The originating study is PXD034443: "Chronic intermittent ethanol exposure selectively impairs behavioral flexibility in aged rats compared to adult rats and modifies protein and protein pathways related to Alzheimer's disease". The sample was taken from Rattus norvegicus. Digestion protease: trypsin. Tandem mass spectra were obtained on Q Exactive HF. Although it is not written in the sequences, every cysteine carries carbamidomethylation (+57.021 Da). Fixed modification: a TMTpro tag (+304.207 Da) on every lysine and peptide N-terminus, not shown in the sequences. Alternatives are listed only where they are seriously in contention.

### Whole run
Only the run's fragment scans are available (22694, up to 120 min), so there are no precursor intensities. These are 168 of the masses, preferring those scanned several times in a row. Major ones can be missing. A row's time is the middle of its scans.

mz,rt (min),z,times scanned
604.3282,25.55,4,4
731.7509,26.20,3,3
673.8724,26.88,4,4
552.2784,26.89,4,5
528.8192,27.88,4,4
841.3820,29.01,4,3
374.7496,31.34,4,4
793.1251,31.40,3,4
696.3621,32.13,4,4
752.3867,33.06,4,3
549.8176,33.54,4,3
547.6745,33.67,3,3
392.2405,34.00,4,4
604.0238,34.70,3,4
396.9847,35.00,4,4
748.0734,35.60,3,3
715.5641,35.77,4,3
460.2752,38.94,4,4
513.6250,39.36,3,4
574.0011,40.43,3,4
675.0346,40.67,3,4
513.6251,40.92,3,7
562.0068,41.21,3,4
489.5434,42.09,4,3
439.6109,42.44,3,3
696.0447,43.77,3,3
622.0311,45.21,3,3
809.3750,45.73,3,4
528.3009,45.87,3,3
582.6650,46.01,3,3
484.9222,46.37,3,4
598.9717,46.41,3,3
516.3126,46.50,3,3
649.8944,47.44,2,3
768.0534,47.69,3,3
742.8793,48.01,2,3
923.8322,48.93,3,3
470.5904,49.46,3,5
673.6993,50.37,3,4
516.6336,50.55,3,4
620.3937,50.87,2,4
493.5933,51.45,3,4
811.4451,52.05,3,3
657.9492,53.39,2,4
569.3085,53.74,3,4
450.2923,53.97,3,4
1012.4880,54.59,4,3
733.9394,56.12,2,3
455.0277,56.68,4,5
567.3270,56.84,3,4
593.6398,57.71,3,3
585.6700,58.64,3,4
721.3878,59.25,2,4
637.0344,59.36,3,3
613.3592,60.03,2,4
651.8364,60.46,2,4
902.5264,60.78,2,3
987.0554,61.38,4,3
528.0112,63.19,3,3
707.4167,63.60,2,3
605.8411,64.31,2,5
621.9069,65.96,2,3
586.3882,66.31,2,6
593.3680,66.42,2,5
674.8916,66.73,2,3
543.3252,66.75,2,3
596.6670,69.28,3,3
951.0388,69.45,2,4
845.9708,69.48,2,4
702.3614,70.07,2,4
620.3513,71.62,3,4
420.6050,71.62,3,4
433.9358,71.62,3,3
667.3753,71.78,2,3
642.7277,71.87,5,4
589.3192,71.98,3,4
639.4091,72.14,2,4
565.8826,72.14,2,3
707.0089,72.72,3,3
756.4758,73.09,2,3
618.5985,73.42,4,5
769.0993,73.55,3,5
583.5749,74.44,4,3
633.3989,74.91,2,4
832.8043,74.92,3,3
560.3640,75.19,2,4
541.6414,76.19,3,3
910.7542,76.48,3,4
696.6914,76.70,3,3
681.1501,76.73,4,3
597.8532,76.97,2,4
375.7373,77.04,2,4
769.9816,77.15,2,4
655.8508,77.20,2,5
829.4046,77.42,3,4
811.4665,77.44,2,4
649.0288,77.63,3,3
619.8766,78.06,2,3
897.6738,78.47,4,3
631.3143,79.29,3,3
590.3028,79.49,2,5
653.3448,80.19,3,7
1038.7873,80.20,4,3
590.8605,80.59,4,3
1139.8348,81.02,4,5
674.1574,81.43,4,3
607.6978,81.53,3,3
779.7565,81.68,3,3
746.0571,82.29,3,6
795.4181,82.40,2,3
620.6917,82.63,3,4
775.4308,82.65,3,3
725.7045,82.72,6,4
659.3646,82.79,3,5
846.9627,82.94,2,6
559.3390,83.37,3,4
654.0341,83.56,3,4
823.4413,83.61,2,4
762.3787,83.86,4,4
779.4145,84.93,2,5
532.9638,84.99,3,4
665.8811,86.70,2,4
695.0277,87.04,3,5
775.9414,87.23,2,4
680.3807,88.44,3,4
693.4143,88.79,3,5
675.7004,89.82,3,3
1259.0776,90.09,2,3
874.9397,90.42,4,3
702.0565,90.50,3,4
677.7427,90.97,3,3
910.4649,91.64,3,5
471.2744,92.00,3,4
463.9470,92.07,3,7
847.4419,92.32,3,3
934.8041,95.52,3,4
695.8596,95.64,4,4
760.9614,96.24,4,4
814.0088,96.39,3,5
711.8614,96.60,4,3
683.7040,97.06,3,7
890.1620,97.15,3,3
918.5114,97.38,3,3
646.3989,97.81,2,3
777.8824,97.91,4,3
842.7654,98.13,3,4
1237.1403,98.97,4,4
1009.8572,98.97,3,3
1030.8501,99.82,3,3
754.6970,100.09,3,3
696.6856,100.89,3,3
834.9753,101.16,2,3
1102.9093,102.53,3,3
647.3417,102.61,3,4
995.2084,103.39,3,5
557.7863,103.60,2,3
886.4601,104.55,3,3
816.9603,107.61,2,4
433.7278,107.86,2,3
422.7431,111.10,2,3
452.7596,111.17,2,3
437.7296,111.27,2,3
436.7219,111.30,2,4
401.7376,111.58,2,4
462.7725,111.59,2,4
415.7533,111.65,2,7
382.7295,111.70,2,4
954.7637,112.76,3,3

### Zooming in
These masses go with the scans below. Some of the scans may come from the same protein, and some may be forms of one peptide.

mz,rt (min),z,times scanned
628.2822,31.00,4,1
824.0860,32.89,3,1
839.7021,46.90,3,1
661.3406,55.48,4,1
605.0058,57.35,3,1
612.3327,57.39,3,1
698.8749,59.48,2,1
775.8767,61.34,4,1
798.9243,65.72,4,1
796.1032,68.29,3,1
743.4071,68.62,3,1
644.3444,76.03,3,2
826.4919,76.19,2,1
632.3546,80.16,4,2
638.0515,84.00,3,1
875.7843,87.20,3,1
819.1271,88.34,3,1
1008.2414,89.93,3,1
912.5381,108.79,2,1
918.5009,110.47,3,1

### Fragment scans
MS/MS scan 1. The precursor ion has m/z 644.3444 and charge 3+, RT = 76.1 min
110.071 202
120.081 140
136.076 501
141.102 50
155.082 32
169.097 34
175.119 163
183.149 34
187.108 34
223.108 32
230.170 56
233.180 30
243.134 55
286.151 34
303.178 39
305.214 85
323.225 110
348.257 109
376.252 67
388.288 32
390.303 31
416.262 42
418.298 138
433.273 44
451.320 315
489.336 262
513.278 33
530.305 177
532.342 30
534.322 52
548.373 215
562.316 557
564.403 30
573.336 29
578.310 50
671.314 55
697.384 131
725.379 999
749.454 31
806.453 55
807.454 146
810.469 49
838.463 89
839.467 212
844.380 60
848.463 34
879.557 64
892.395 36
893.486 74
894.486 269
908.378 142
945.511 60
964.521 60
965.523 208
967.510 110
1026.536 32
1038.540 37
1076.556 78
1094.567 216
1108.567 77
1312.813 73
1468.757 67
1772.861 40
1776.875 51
Fragment ions:
175.119 → y1 +R
303.178 → y2 +Q
416.262 → y3 +L
530.305 → y4 +N
806.453 → y6 +YL
893.486 → y7 +S
964.521 → y8 +A
376.252 → b1 +A
433.273 → b2 +G
562.316 → b3 +E
725.379 → b4 +Y
838.463 → b5 +L
967.510 → b6 +E
1038.540 → b7 +A
286.151 → y2-NH3
513.278 → y4-NH3
348.257 → a1
534.322 → a3
697.384 → a4
810.469 → a5
243.134 → int LE
136.076 → immonium Y
305.214 → intact tag
Hits:
* AGEYLEASYLNLQR 99%
Protein: Complement C3 (C3, P01026)

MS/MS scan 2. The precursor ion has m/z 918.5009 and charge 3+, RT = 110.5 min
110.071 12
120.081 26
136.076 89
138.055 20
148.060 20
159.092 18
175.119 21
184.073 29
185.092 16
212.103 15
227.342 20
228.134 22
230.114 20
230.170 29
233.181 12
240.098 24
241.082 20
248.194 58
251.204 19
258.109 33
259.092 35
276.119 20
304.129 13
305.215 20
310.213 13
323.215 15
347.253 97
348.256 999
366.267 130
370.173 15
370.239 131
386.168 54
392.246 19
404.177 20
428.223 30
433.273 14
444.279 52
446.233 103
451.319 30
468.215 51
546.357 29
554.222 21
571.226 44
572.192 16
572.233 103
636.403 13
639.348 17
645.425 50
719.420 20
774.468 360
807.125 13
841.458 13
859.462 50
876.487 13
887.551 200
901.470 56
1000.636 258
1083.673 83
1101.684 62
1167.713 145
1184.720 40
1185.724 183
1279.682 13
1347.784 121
Fragment ions:
148.060 → y1 +E
276.119 → y2 +Q
404.177 → y3 +Q
433.273 → b1 +Q
546.357 → b2 +I
645.425 → b3 +V
774.468 → b4 +E
887.551 → b5 +I
1000.636 → b6 +L
1101.684 → b7 +T
258.109 → y2-H2O
259.092 → y2-NH3
386.168 → y3-H2O
1083.673 → b7-H2O
1184.720 → b8-H2O
1347.784 → b9-H2O
212.103 → int ASA-H2O
228.134 → int AVG
230.114 → int ASA
136.076 → immonium Y
305.215 → intact tag
Hits:
* QIVEILTTYASAVGIGTTQVQQE 90%
Protein: MICOS complex subunit MIC60 (Immt, A0A8I6A9C1)

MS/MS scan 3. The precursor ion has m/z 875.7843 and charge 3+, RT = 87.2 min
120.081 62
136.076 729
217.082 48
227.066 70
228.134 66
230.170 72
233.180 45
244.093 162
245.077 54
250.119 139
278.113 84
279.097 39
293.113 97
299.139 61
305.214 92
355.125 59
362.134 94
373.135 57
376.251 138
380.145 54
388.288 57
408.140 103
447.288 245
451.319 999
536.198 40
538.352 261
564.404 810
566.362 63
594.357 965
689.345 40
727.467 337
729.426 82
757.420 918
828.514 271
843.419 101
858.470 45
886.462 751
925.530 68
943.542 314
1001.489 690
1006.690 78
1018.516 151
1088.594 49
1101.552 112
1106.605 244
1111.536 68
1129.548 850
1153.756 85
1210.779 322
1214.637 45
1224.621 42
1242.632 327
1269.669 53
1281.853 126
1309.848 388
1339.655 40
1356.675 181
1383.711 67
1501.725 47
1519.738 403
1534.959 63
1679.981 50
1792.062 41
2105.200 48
Fragment ions:
451.319 → y1 +K
564.404 → y2 +I
727.467 → y3 +Y
828.514 → y4 +T
943.542 → y5 +D
1106.605 → y6 +Y
1269.669 → y7 +Y
1383.711 → y8 +N
376.251 → b1 +A
447.288 → b2 +A
594.357 → b3 +F
757.420 → b4 +Y
886.462 → b5 +E
1001.489 → b6 +D
1129.548 → b7 +Q
1242.632 → b8 +I
1356.675 → b9 +N
1519.738 → b10 +Y
925.530 → y5-H2O
1088.594 → y6-H2O
1111.536 → b7-H2O
1224.621 → b8-H2O
1339.655 → b9-NH3
1501.725 → b10-H2O
566.362 → a3
729.426 → a4
858.470 → a5
1101.552 → a7
1214.637 → a8
217.082 → int DT
227.066 → int ED-H2O
228.134 → int IN
244.093 → int DQ
245.077 → int ED
250.119 → int NY-CO
278.113 → int NY
279.097 → int YD
293.113 → int YE
355.125 → int EDQ-H2O
362.134 → int YDT-H2O
373.135 → int EDQ
380.145 → int YDT
408.140 → int YED
536.198 → int YEDQ
120.081 → immonium F
136.076 → immonium Y
305.214 → intact tag
Hits:
* AAFYEDQINYYDTYIK 99%
Protein: IQ motif containing GTPase activating protein 2 (Iqgap2, A0A8I6AM38)

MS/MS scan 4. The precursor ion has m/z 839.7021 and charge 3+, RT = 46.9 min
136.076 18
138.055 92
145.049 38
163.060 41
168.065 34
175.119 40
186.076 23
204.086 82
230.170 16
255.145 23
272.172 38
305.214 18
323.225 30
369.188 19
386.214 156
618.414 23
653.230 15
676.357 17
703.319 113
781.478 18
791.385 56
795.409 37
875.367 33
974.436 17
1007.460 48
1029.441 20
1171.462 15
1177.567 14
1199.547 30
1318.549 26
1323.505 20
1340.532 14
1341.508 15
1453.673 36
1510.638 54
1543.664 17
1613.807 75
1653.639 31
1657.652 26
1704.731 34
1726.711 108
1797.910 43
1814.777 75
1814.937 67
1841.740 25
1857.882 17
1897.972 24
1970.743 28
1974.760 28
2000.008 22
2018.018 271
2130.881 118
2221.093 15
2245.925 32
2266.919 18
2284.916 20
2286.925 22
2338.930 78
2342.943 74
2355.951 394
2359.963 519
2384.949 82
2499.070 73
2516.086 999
Fragment ions:
175.119 → y1 +R
272.172 → y2 +P
386.214 → y3 +N
703.319 → y6 +MAD
875.367 → y8 +GD
974.436 → y9 +V
1318.549 → y12 +PSC
1726.711 → y16
1841.740 → y17 +D
676.357 → b3 +NQE
791.385 → b4 +D
1029.441 → b6 +SE(na)
1199.547 → b8 +VA
1543.664 → b11 +PSC
1814.777 → b14 +VGD
2245.925 → b18
255.145 → y2-NH3
369.188 → y3-NH3
305.214 → intact tag
Hits:
* NQEDSEVAPSCVGDMADNPR and a sodium ion in place of a proton (+21.982 Da), position not fixed by the fragments 90%
Protein: Septin-9 (Sept9, B2GVB4)

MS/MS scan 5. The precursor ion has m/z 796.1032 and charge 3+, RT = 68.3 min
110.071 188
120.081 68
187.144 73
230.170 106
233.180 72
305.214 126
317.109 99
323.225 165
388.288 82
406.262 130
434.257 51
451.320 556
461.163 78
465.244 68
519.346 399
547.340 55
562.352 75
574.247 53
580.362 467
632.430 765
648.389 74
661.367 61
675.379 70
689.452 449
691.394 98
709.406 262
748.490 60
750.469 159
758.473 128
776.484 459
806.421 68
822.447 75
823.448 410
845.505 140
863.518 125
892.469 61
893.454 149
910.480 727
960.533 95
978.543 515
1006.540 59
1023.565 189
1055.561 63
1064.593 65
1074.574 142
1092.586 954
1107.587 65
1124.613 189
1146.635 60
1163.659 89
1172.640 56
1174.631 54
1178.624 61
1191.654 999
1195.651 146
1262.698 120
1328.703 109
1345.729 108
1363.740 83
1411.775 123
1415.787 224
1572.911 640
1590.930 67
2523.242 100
Fragment ions:
451.320 → y1 +K
580.362 → y2 +E
709.406 → y3 +E
823.448 → y4 +N
910.480 → y5 +S
1023.565 → y6 +L
1124.613 → y7 +T
1195.651 → y8 +A
406.262 → b1 +T
519.346 → b2 +I
632.430 → b3 +L
689.452 → b4 +G
776.484 → b5 +S
863.518 → b6 +S
978.543 → b7 +D
1092.586 → b8 +N
1191.654 → b9 +V
1262.698 → b10 +A
1363.740 → b11 +T
562.352 → y2-H2O
691.394 → y3-H2O
806.421 → y4-NH3
892.469 → y5-H2O
893.454 → y5-NH3
1006.540 → y6-NH3
1107.587 → y7-NH3
1178.624 → y8-NH3
758.473 → b5-H2O
845.505 → b6-H2O
960.533 → b7-H2O
1074.574 → b8-H2O
1174.631 → b9-NH3
1345.729 → b11-H2O
748.490 → a5
1064.593 → a8
1163.659 → a9
317.109 → int SDN
305.214 → intact tag
Hits:
* TILGSSDNVATLSNEEK 99%
Protein: Family with sequence similarity 169, member A (Fam169a, A0A8I6G2A6)

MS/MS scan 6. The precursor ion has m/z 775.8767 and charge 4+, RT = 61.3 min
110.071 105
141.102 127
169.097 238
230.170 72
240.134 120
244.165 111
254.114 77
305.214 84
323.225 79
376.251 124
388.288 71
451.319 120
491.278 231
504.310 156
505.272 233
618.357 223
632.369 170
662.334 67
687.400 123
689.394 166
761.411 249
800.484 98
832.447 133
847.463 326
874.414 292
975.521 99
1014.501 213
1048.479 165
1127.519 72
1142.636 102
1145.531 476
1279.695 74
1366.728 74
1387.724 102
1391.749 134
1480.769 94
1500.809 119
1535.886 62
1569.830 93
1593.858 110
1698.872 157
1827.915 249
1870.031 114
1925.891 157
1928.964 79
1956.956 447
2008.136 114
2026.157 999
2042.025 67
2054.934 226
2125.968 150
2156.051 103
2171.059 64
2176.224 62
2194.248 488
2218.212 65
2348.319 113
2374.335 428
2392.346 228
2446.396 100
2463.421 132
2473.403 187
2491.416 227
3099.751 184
Fragment ions:
505.272 → y5
618.357 → y6 +I
689.394 → y7 +A
847.463 → y9 +AS
975.521 → y10 +Q
376.251 → b1 +A
504.310 → b2 +Q
632.369 → b3 +Q
761.411 → b4 +E
832.447 → b5 +A
1387.724 → b10
1500.809 → b11 +L
1925.891 → b14 +S(ph)EE
2054.934 → b15 +E
2125.968 → b16 +A
1127.519 → b17²⁺ +Q
2042.025 → y20-H3PO4
2171.059 → y21-H3PO4
1569.830 → b12-H3PO4
1698.872 → b13-H3PO4
1827.915 → b14-H3PO4
1956.956 → b15-H3PO4
2156.051 → b17-H3PO4
305.214 → intact tag
Hits:
* AQQEAEAAQRLS(ph)EEEAQASAISVGSR 98%
Protein: Tubulin-folding cofactor B (Tbcb, Q1RP74)

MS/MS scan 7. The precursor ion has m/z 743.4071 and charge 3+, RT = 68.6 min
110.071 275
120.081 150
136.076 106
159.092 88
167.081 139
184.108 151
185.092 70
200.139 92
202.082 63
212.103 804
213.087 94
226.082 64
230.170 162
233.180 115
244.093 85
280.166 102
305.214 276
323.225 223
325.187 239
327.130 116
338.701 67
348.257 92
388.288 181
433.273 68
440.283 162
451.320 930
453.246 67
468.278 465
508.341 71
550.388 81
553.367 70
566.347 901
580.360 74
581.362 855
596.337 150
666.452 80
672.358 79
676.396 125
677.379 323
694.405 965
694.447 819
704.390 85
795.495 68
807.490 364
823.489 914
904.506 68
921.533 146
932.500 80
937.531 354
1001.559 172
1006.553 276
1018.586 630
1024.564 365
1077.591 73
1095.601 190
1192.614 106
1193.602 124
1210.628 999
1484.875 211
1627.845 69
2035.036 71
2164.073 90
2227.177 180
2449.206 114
Fragment ions:
451.320 → y1 +K
566.347 → y2 +D
694.405 → y3 +Q
807.490 → y4 +I
921.533 → y5 +N
1018.586 → y6 +P
468.278 → b1 +Y
581.362 → b2 +L
694.447 → b3 +L
823.489 → b4 +E
937.531 → b5 +N
1024.564 → b6 +S
1095.601 → b7 +A
1210.628 → b8 +D
676.396 → y3-H2O
677.379 → y3-NH3
338.701 → y3-H2O²⁺
904.506 → y5-NH3
1001.559 → y6-NH3
1006.553 → b6-H2O
1077.591 → b7-H2O
1192.614 → b8-H2O
1193.602 → b8-NH3
440.283 → a1
553.367 → a2
666.452 → a3
795.495 → a4
184.108 → int PN-CO
185.092 → int DP-CO
202.082 → int NS
212.103 → int PN
213.087 → int DP
226.082 → int EN-H2O
244.093 → int EN
325.187 → int PNI
327.130 → int DPN
453.246 → int PNIQ
136.076 → immonium Y
305.214 → intact tag
Hits:
* YLLENSADPNIQDK 99%
Protein: Ankyrin repeat domain 34B (Ankrd34b, D3ZKP1)

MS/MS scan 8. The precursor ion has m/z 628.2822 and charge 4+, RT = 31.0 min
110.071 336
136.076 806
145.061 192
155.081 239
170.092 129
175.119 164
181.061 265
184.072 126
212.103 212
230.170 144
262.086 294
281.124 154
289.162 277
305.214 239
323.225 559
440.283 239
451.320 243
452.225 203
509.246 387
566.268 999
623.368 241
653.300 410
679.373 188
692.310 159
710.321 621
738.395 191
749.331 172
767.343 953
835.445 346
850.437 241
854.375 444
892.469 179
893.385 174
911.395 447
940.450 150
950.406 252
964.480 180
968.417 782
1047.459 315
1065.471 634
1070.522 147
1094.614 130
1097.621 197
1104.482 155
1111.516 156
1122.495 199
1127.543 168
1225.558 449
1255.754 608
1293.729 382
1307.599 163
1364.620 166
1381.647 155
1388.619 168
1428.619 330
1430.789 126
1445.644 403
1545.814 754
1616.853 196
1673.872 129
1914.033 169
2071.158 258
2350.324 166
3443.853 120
Fragment ions:
175.119 → y1 +R
289.162 → y3 +GG
452.225 → y4 +Y
509.246 → y5 +G
566.268 → y6 +G
653.300 → y7 +S
710.321 → y8 +G
767.343 → y9 +G
854.375 → y10 +S
911.395 → y11 +G
968.417 → y12 +G
1065.471 → y13 +P
1122.495 → y14 +G
940.450 → b6
1111.516 → b9 +GGG
1225.558 → b10 +N
1388.619 → b11 +Y
1445.644 → b12 +G
692.310 → y8-H2O
749.331 → y9-H2O
893.385 → y11-H2O
950.406 → y12-H2O
1047.459 → y13-H2O
1104.482 → y14-H2O
1381.647 → b12-CH4SO
1428.619 → b12-NH3
145.061 → int GS
155.081 → int GP
212.103 → int GGP
262.086 → int M(ox)GG
136.076 → immonium Y
305.214 → intact tag
Hits:
* NM(ox)GGPYGGGNYGPGGSGGSGGYGGR 99%
Protein: Heterogeneous nuclear ribonucleoproteins A2/B1 (Hnrnpa2b1, A7VJC2)

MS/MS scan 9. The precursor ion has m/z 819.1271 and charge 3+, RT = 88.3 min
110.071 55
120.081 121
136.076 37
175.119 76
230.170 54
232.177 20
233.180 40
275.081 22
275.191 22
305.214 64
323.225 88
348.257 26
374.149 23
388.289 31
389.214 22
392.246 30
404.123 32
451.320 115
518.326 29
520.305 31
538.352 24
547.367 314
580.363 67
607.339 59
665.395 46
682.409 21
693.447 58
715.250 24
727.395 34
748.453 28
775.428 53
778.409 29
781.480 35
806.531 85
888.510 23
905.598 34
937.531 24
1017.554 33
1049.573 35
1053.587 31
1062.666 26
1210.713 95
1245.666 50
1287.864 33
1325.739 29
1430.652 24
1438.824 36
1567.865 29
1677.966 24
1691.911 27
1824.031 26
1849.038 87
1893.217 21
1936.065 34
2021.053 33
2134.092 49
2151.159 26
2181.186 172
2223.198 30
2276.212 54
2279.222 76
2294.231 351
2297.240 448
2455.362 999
Fragment ions:
175.119 → y1 +R
389.214 → y3 +DV
778.409 → y6 +FLE
1210.713 → y7 +K
1325.739 → y8 +D
1438.824 → y9 +L
1567.865 → y10 +E
1849.038 → y13 +PAL
1936.065 → y14 +S
392.246 → b1 +S
520.305 → b2 +Q
607.339 → b3 +S
775.428 → b5 +PA
888.510 → b6 +L
1017.554 → b7 +E
1245.666 → b9 +LD
1677.966 → b10 +K
2455.362 → prec
120.081 → immonium F
305.214 → intact tag
Hits:
* SQSPALELDKFLEDVR 99%
Protein: Nuclear receptor-binding protein (Nrbp1, A0A8I6GAD6)

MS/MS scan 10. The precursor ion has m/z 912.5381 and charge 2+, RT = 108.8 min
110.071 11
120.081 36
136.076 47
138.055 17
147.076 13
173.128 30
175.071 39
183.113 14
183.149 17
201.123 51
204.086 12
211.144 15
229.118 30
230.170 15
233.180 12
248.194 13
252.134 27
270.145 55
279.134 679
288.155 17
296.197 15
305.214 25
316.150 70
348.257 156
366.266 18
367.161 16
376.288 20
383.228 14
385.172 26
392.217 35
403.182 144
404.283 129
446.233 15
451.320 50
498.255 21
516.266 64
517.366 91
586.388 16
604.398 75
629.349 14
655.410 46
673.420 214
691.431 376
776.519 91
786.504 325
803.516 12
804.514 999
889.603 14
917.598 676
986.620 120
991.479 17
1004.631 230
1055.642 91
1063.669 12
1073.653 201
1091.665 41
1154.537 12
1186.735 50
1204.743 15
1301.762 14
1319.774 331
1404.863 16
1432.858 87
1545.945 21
Fragment ions:
279.134 → y2 +PY
392.217 → y3 +L
404.283 → b1 +V
517.366 → b2 +L
604.398 → b3 +S
691.431 → b4 +S
804.514 → b5 +I
917.598 → b6 +I
1004.631 → b7 +S
1091.665 → b8 +S
1204.743 → b9 +L
1319.774 → b10 +D
1432.858 → b11 +L
1545.945 → b12 +L
586.388 → b3-H2O
673.420 → b4-H2O
786.504 → b5-H2O
986.620 → b7-H2O
1073.653 → b8-H2O
1186.735 → b9-H2O
1301.762 → b10-H2O
376.288 → a1
776.519 → a5
889.603 → a6
1063.669 → a8
1404.863 → a11
147.076 → int SS-CO
173.128 → int LS-CO
175.071 → int SS
183.113 → int LS-H2O
183.149 → int LP-CO
201.123 → int LS
211.144 → int LP
229.118 → int LD
270.145 → int LSS-H2O
288.155 → int LSS
316.150 → int SLD
403.182 → int SSLD
136.076 → immonium Y
305.214 → intact tag
Hits:
* VLSSIISSLDLLPY 99%
Protein: IQ motif containing GTPase activating protein 2 (Iqgap2, A0A8I6AM38)

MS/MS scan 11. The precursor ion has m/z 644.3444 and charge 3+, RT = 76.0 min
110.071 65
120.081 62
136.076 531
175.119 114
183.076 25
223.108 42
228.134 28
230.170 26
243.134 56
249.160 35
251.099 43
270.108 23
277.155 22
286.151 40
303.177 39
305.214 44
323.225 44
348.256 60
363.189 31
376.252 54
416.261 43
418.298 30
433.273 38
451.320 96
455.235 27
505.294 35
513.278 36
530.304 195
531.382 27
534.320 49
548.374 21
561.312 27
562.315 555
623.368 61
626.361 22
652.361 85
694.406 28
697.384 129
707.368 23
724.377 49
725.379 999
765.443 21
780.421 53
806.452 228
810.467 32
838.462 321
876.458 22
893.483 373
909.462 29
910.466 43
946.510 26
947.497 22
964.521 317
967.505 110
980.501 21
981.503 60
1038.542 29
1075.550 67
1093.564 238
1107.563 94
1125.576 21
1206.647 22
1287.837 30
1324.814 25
The same precursor as scan 1 and at about the same time. Shared peaks include that scan's b7, y1, y2, y3, y4, y6, y7 and y8.
Fragment ions:
175.119 → y1 +R
303.177 → y2 +Q
416.261 → y3 +L
530.304 → y4 +N
806.452 → y6 +YL
893.483 → y7 +S
964.521 → y8 +A
1093.564 → y9 +E
1206.647 → y10 +L
376.252 → b1 +A
433.273 → b2 +G
562.315 → b3 +E
725.379 → b4 +Y
838.462 → b5 +L
967.505 → b6 +E
1038.542 → b7 +A
1125.576 → b8 +S
286.151 → y2-NH3
513.278 → y4-NH3
626.361 → y5-NH3
876.458 → y7-NH3
946.510 → y8-H2O
947.497 → y8-NH3
1075.550 → y9-H2O
707.368 → b4-H2O
1107.563 → b8-H2O
348.256 → a1
534.320 → a3
697.384 → a4
810.467 → a5
228.134 → int LN
243.134 → int LE
249.160 → int YL-CO
277.155 → int YL
136.076 → immonium Y
305.214 → intact tag
Hits:
* AGEYLEASYLNLQR 99%
Protein: Complement C3 (C3, P01026)

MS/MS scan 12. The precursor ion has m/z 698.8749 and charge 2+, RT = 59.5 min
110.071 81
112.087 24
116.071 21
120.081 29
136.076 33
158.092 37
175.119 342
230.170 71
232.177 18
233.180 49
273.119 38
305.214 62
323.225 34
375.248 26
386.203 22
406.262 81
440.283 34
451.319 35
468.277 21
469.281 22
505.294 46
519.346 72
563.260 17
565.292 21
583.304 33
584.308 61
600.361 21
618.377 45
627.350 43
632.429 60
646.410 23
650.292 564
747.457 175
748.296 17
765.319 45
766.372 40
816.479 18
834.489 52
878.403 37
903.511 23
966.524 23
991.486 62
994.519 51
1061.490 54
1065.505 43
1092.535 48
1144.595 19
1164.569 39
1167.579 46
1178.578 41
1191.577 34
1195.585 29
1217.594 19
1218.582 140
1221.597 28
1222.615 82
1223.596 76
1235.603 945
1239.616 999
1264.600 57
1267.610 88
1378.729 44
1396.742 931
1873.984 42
Fragment ions:
175.119 → y1 +R
765.319 → y6
878.403 → y7 +L
991.486 → y8 +L
406.262 → b1 +T
519.346 → b2 +L
632.429 → b3 +L
158.092 → y1-NH3
748.296 → y6-NH3
1396.742 → prec
112.087 → immonium R-NH3
305.214 → intact tag
Hits:
* TLLM(ox)ENAER 90%
Protein: Integrator complex subunit 13 (Ints13, A0A8I5ZWB2)

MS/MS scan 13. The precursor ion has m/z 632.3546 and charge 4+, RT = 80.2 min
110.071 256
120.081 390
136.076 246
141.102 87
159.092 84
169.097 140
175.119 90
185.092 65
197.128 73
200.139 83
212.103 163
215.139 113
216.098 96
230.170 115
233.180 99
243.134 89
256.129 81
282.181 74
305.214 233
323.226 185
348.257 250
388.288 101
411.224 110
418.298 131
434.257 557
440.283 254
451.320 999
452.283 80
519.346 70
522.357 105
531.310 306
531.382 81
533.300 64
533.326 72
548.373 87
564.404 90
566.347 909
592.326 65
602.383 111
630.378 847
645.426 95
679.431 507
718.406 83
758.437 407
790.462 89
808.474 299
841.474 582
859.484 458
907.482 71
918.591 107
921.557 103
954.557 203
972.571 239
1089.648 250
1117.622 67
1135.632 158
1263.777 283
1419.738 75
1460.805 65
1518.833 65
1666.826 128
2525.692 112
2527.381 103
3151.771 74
Fragment ions:
451.320 → y1 +K
566.347 → y2 +D
679.431 → y3 +L
808.474 → y4 +E
921.557 → y5 +L
1089.648 → y7 +PA
434.257 → b1 +E
531.310 → b2 +P
630.378 → b3 +V
758.437 → b4 +Q
859.484 → b5 +T
972.571 → b6 +L
1135.632 → b7 +Y
790.462 → y4-H2O
841.474 → b5-H2O
954.557 → b6-H2O
1117.622 → b7-H2O
1419.738 → b10-H2O
602.383 → a3
141.102 → int PA-CO
169.097 → int PA
185.092 → int SP
197.128 → int PV
215.139 → int TL
216.098 → int SQ
243.134 → int LE
256.129 → int SPA
282.181 → int PAL
411.224 → int PALE
136.076 → immonium Y
305.214 → intact tag
Hits:
* EPVQTLYSQSPALELDK 99%
Protein: Nuclear receptor-binding protein (Nrbp1, A0A8I6GAD6)

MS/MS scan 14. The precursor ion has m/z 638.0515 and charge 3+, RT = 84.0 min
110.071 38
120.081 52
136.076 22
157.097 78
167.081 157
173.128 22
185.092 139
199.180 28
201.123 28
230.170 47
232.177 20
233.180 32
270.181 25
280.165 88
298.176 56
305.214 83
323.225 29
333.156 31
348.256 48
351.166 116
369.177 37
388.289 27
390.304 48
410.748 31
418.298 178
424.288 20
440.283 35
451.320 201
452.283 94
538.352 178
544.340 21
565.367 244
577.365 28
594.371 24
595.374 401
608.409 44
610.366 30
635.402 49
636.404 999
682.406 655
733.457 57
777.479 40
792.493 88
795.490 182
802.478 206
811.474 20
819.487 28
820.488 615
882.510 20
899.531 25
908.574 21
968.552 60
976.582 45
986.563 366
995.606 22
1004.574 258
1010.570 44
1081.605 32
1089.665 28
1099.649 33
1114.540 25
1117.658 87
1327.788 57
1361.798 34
Fragment ions:
451.320 → y1 +K
538.352 → y2 +S
595.374 → y3 +G
682.406 → y4 +S
795.490 → y5 +L
908.574 → y6 +L
995.606 → y7 +S
418.298 → b1 +I
565.367 → b2 +F
636.404 → b3 +A
733.457 → b4 +P
820.488 → b5 +S
1004.574 → b7 +PS
1117.658 → b8 +L
577.365 → y3-H2O
777.479 → y5-H2O
802.478 → b5-H2O
899.531 → b6-H2O
986.563 → b7-H2O
1099.649 → b8-H2O
390.304 → a1
608.409 → a3
792.493 → a5
976.582 → a7
1089.665 → a8
157.097 → int PS-CO
167.081 → int PS-H2O
173.128 → int SL-CO
185.092 → int PS
201.123 → int SL
280.165 → int PSL-H2O
298.176 → int PSL
369.177 → int PSPS
120.081 → immonium F
305.214 → intact tag
Hits:
* IFAPSPSLLSGSK 99%
Protein: Ankyrin repeat domain 34B (Ankrd34b, D3ZKP1)

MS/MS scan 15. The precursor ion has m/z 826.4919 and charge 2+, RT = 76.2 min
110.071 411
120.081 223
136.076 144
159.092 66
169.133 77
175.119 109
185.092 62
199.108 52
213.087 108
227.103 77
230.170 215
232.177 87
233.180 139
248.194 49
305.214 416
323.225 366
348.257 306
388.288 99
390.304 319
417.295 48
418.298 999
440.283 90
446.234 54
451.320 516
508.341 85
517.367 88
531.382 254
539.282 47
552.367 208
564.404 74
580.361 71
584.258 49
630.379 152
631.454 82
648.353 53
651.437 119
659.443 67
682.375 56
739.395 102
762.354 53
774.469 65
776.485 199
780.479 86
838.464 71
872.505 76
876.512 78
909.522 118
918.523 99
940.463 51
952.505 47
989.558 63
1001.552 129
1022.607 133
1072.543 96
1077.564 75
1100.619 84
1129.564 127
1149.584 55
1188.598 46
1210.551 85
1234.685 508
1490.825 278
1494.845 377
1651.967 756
Fragment ions:
451.320 → y1 +K
552.367 → y2 +T
651.437 → y3 +V
780.479 → y4 +E
909.522 → y5 +E
1022.607 → y6 +L
1234.685 → y8 +PD
418.298 → b1 +L
630.379 → b3 +PD
872.505 → b5 +LE
1001.552 → b6 +E
1100.619 → b7 +V
390.304 → a1
1651.967 → prec
584.258 → int PDLEE
305.214 → intact tag
Hits:
* LPDLEEVTK 99%
Protein: Deoxyribonuclease-2-alpha (Dnase2, Q9QZK8)
Further peaks fit a co-eluting peptide: ETFGVNNTVYGIDAMNPSSR [z=3] - y1 175.119, y4 446.234, b3 682.375, b4 739.395, y7 762.354, b5 838.464, b6 952.505, y11 1210.551

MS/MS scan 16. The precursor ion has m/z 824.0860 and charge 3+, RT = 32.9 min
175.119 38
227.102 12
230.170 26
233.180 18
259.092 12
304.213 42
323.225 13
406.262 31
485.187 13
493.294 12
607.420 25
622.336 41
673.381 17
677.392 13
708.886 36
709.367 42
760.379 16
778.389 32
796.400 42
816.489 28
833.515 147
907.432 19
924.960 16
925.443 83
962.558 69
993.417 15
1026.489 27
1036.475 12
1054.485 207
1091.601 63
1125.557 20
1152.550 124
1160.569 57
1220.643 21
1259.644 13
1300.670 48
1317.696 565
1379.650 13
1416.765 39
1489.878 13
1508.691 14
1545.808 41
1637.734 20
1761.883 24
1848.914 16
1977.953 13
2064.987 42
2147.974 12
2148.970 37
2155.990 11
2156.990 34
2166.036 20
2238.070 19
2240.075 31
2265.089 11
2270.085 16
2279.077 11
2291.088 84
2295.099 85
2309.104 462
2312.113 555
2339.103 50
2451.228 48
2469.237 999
Fragment ions:
175.119 → y1 +R
607.420 → y2 +K
304.213 → y2²⁺
833.515 → y4 +PE
962.558 → y5 +E
1091.601 → y6 +E
1220.643 → y7 +E
1317.696 → y8 +P
1416.765 → y9 +V
708.886 → y9²⁺
1545.808 → y10 +E
1761.883 → y12 +SE
1848.914 → y13 +S
924.960 → y13²⁺
1977.953 → y14 +E
2064.987 → y15 +S
406.262 → b1 +T
493.294 → b2 +S
622.336 → b3 +E
709.367 → b4 +S
796.400 → b5 +S
925.443 → b6 +E
1054.485 → b7 +E
1379.650 → b10 +VPE
1508.691 → b11 +E
1637.734 → b12 +E
816.489 → y4-NH3
1300.670 → y8-NH3
778.389 → b5-H2O
907.432 → b6-H2O
1036.475 → b7-H2O
1026.489 → a7
485.187 → int PEEE
Hits:
* TSESSEEVPEEEPEKR 99%
Protein: Family with sequence similarity 169, member A (Fam169a, A0A8I6G2A6)

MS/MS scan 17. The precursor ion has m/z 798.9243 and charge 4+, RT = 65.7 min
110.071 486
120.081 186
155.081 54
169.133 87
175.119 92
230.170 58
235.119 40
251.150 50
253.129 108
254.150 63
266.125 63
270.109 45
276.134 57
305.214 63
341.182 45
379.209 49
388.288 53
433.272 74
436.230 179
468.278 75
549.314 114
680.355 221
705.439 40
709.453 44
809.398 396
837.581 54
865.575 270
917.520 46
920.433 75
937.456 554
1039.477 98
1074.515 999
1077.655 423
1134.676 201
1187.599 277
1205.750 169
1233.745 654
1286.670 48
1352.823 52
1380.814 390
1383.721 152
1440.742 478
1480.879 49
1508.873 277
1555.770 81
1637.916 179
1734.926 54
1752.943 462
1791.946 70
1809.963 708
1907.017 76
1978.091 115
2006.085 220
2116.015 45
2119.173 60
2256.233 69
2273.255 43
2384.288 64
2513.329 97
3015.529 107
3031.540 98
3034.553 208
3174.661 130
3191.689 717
Fragment ions:
175.119 → y1 +R
379.209 → y3 +GF
436.230 → y4 +G
549.314 → y5 +I
680.355 → y6 +M
809.398 → y7 +E
937.456 → y8 +Q
1074.515 → y9 +H
1187.599 → y10 +I
1286.670 → y11 +V
1383.721 → y12 +P
1440.742 → y13 +G
1555.770 → y14 +D
2116.015 → y19
433.272 → b1 +Q
865.575 → b2 +K
1077.655 → b4 +PD
1134.676 → b5 +G
1233.745 → b6 +V
1380.814 → b7 +F
1508.873 → b8 +Q
1637.916 → b9 +E
1752.943 → b10 +D
1809.963 → b11 +G
1907.017 → b12 +P
2006.085 → b13 +V
2119.173 → b14 +I
2256.233 → b15 +H
2384.288 → b16 +Q
2513.329 → b17 +E
920.433 → y8-NH3
1734.926 → b10-H2O
1791.946 → b11-H2O
837.581 → a2
1205.750 → a6
1352.823 → a7
1480.879 → a8
1978.091 → a13
155.081 → int GP
251.150 → int IH
254.150 → int GPV
266.125 → int HQ
270.109 → int PDG
276.134 → int FQ
110.071 → immonium H
120.081 → immonium F
305.214 → intact tag
Hits:
* QKPDGVFQEDGPVIHQEMIGGFR 99%
Protein: Complement C3 (C3, P01026)

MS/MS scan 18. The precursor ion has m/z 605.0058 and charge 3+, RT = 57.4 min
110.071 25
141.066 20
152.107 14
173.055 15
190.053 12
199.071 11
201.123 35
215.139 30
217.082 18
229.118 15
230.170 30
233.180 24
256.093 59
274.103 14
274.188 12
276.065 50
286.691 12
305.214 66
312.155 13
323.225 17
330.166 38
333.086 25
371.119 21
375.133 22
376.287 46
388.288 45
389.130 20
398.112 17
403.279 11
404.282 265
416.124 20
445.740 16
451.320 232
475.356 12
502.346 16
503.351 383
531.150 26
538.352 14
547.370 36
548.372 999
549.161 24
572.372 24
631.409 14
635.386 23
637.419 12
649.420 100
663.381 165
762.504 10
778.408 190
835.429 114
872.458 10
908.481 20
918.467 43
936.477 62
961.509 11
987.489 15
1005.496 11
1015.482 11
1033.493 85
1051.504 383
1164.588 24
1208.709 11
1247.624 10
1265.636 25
Fragment ions:
451.320 → y1 +K
548.372 → y2 +P
649.420 → y3 +T
762.504 → y4 +L
404.282 → b1 +V
503.351 → b2 +V
663.381 → b3 +C
778.408 → b4 +D
835.429 → b5 +G
936.477 → b6 +T
1051.504 → b7 +D
1164.588 → b8 +L
1265.636 → b9 +T
631.409 → y3-H2O
918.467 → b6-H2O
1033.493 → b7-H2O
1247.624 → b9-H2O
376.287 → a1
475.356 → a2
635.386 → a3
908.481 → a6
173.055 → int DG
199.071 → int TD-H2O
201.123 → int DL-CO
215.139 → int LT
217.082 → int TD
229.118 → int DL
256.093 → int DGT-H2O
274.103 → int DGT
276.065 → int CD
312.155 → int TDL-H2O
330.166 → int TDL
333.086 → int CDG
375.133 → int VCD
389.130 → int DGTD
305.214 → intact tag
Hits:
* VVCDGTDLTPK 99%
Protein: Diacylglycerol kinase iota (Dgki, F1MAB7)

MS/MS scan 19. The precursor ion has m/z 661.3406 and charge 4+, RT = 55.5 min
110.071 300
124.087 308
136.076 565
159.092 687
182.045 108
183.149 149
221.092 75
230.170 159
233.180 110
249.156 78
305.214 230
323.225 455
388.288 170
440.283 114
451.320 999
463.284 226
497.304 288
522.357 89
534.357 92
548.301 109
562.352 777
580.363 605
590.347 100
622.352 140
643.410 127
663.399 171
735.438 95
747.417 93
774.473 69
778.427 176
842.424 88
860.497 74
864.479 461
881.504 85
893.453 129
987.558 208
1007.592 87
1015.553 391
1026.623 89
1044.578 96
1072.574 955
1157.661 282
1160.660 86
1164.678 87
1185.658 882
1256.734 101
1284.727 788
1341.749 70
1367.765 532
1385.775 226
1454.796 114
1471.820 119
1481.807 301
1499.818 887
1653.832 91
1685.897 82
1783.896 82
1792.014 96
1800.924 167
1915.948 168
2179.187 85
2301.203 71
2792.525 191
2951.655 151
Fragment ions: no ion series assigned
Hits: no reliable match

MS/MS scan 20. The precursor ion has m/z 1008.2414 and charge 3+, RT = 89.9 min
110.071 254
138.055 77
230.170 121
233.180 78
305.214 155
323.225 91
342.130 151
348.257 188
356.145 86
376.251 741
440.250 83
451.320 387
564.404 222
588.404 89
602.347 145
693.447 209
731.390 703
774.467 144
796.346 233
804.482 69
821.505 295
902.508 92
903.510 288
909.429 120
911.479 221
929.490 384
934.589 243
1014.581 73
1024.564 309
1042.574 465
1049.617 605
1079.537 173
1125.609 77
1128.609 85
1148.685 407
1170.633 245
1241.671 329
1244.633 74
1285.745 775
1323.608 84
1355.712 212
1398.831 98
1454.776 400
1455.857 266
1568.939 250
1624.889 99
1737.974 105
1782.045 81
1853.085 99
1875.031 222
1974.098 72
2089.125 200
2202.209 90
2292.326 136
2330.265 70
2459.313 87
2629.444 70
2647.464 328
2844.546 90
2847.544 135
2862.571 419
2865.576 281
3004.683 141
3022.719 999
Fragment ions:
451.320 → y1 +K
564.404 → y2 +L
693.447 → y3 +E
821.505 → y4 +Q
934.589 → y5 +I
1049.617 → y6 +D
1148.685 → y7 +V
1285.745 → y8 +H
1398.831 → y9 +I
1455.857 → y10 +G
1568.939 → y11 +L
1782.045 → y13 +NV
1853.085 → y14 +A
2292.326 → y18
2647.464 → y21 +PEE
376.251 → b1 +A
602.347 → b3 +PE
731.390 → b4 +E
929.490 → b6 +PT
1042.574 → b7 +I
1170.633 → b8 +Q
1241.671 → b9 +A
1355.712 → b10 +N
1454.776 → b11 +V
1624.889 → b13 +LG
1737.974 → b14 +I
1875.031 → b15 +H
1974.098 → b16 +V
2089.125 → b17 +D
2202.209 → b18 +I
2330.265 → b19 +Q
2459.313 → b20 +E
804.482 → y4-NH3
2629.444 → y21-H2O
911.479 → b6-H2O
1024.564 → b7-H2O
348.257 → a1
1014.581 → a7
3022.719 → prec
356.145 → int PEE
440.250 → int PTIQ
110.071 → immonium H
305.214 → intact tag
Hits:
* APEEPTIQANVLGIHVDIQELK 99%
Protein: Cell surface glycoprotein MUC18 (Mcam, Q9EPF2)
Further peaks fit a co-eluting peptide: ALVADEPEDLDTEDEGLISFEEER [z=3] - b3 588.404, b5 774.467, y6 796.346, b6 903.510, y7 909.429, y9 1079.537, b9 1244.633, y11 1323.608

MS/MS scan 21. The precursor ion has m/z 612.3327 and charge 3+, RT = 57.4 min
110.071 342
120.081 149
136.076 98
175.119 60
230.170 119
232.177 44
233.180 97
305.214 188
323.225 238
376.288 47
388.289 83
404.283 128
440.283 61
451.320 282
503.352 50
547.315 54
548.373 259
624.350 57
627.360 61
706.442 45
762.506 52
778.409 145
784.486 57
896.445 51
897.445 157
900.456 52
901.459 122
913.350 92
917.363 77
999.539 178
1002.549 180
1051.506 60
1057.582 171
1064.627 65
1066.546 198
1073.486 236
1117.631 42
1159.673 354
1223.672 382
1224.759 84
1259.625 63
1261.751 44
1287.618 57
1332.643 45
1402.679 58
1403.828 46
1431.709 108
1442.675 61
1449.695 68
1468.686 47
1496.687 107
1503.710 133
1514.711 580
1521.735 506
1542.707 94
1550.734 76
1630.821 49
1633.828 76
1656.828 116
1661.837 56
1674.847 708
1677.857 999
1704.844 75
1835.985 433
Relative to scan 18, this peptide measures about 21.98 Da heavier. The peaks in common include that scan's b1, b2, b4, y1, y2 and y4. Moved by the same mass: scan 18's b7 to 1073.486, b9 to 1287.618.
Fragment ions:
451.320 → y1 +K
548.373 → y2 +P
762.506 → y4 +LT
1057.582 → y7 +GTD(na)
1332.643 → y9 +CD
1431.709 → y10 +V
404.283 → b1 +V
503.352 → b2 +V
778.409 → b4 +CD
1073.486 → b7 +GTD(na)
1287.618 → b9 +LT
376.288 → a1
1259.625 → a9
305.214 → intact tag
Hits:
* VVCDGTDLTPK with a sodium ion in place of a proton (+21.982 Da) (unlocalised) 90%
Protein: Diacylglycerol kinase iota (Dgki, F1MAB7)

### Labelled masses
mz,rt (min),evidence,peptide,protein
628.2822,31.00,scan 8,NM(ox)GGPYGGGNYGPGGSGGSGGYGGR,Hnrnpa2b1
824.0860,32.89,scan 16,TSESSEEVPEEEPEKR,Fam169a
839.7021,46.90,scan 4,NQEDSEVAPSCVGDMADNPR + a sodium ion in place of a proton (+21.982 Da) (site open),Sept9
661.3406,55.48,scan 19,not assigned,-
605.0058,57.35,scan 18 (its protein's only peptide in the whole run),VVCDGTDLTPK,Dgki (rests on one peptide)
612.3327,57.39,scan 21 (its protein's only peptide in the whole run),"VVCDGTDLTPK, carrying a sodium ion in place of a proton (+21.982 Da) at an undetermined site",Dgki (rests on one peptide)
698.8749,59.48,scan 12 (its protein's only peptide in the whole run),TLLM(ox)ENAER,Ints13 (rests on one peptide)
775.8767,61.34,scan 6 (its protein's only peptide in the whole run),AQQEAEAAQRLS(ph)EEEAQASAISVGSR,Tbcb (rests on one peptide)
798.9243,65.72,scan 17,QKPDGVFQEDGPVIHQEMIGGFR,C3
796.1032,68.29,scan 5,TILGSSDNVATLSNEEK,Fam169a
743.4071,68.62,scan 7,YLLENSADPNIQDK,Ankrd34b
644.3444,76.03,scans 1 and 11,AGEYLEASYLNLQR,C3
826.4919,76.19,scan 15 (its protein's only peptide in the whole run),LPDLEEVTK,Dnase2 (rests on one peptide)
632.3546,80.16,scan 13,EPVQTLYSQSPALELDK,Nrbp1
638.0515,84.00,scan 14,IFAPSPSLLSGSK,Ankrd34b
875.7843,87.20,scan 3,AAFYEDQINYYDTYIK,Iqgap2
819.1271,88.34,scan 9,SQSPALELDKFLEDVR,Nrbp1
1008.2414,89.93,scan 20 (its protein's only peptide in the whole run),APEEPTIQANVLGIHVDIQELK,Mcam (rests on one peptide)
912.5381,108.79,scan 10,VLSSIISSLDLLPY,Iqgap2
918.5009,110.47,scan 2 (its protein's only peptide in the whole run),QIVEILTTYASAVGIGTTQVQQE,Immt (rests on one peptide)

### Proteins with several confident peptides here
- Scans 1, 11 and 17: 2 peptides of Complement C3 (C3, P01026). These scans cover residues 1112-1134 and 1172-1185 of its 1663 residues.
- Scans 3 and 10: 2 peptides of IQ motif containing GTPase activating protein 2 (Iqgap2, A0A8I6AM38). These scans cover residues 1058-1071 and 1432-1447 of its 1575 residues.
- Scans 5 and 16: 2 peptides of Family with sequence similarity 169, member A (Fam169a, A0A8I6G2A6). These scans cover residues 376-391 and 520-536 of its 666 residues.
- Scans 7 and 14: 2 peptides of Ankyrin repeat domain 34B (Ankrd34b, D3ZKP1). These scans cover residues 69-82 and 390-402 of its 508 residues.
- Scans 9 and 13: 2 peptides of Nuclear receptor-binding protein (Nrbp1, A0A8I6GAD6). These scans cover residues 414-436 of its 573 residues.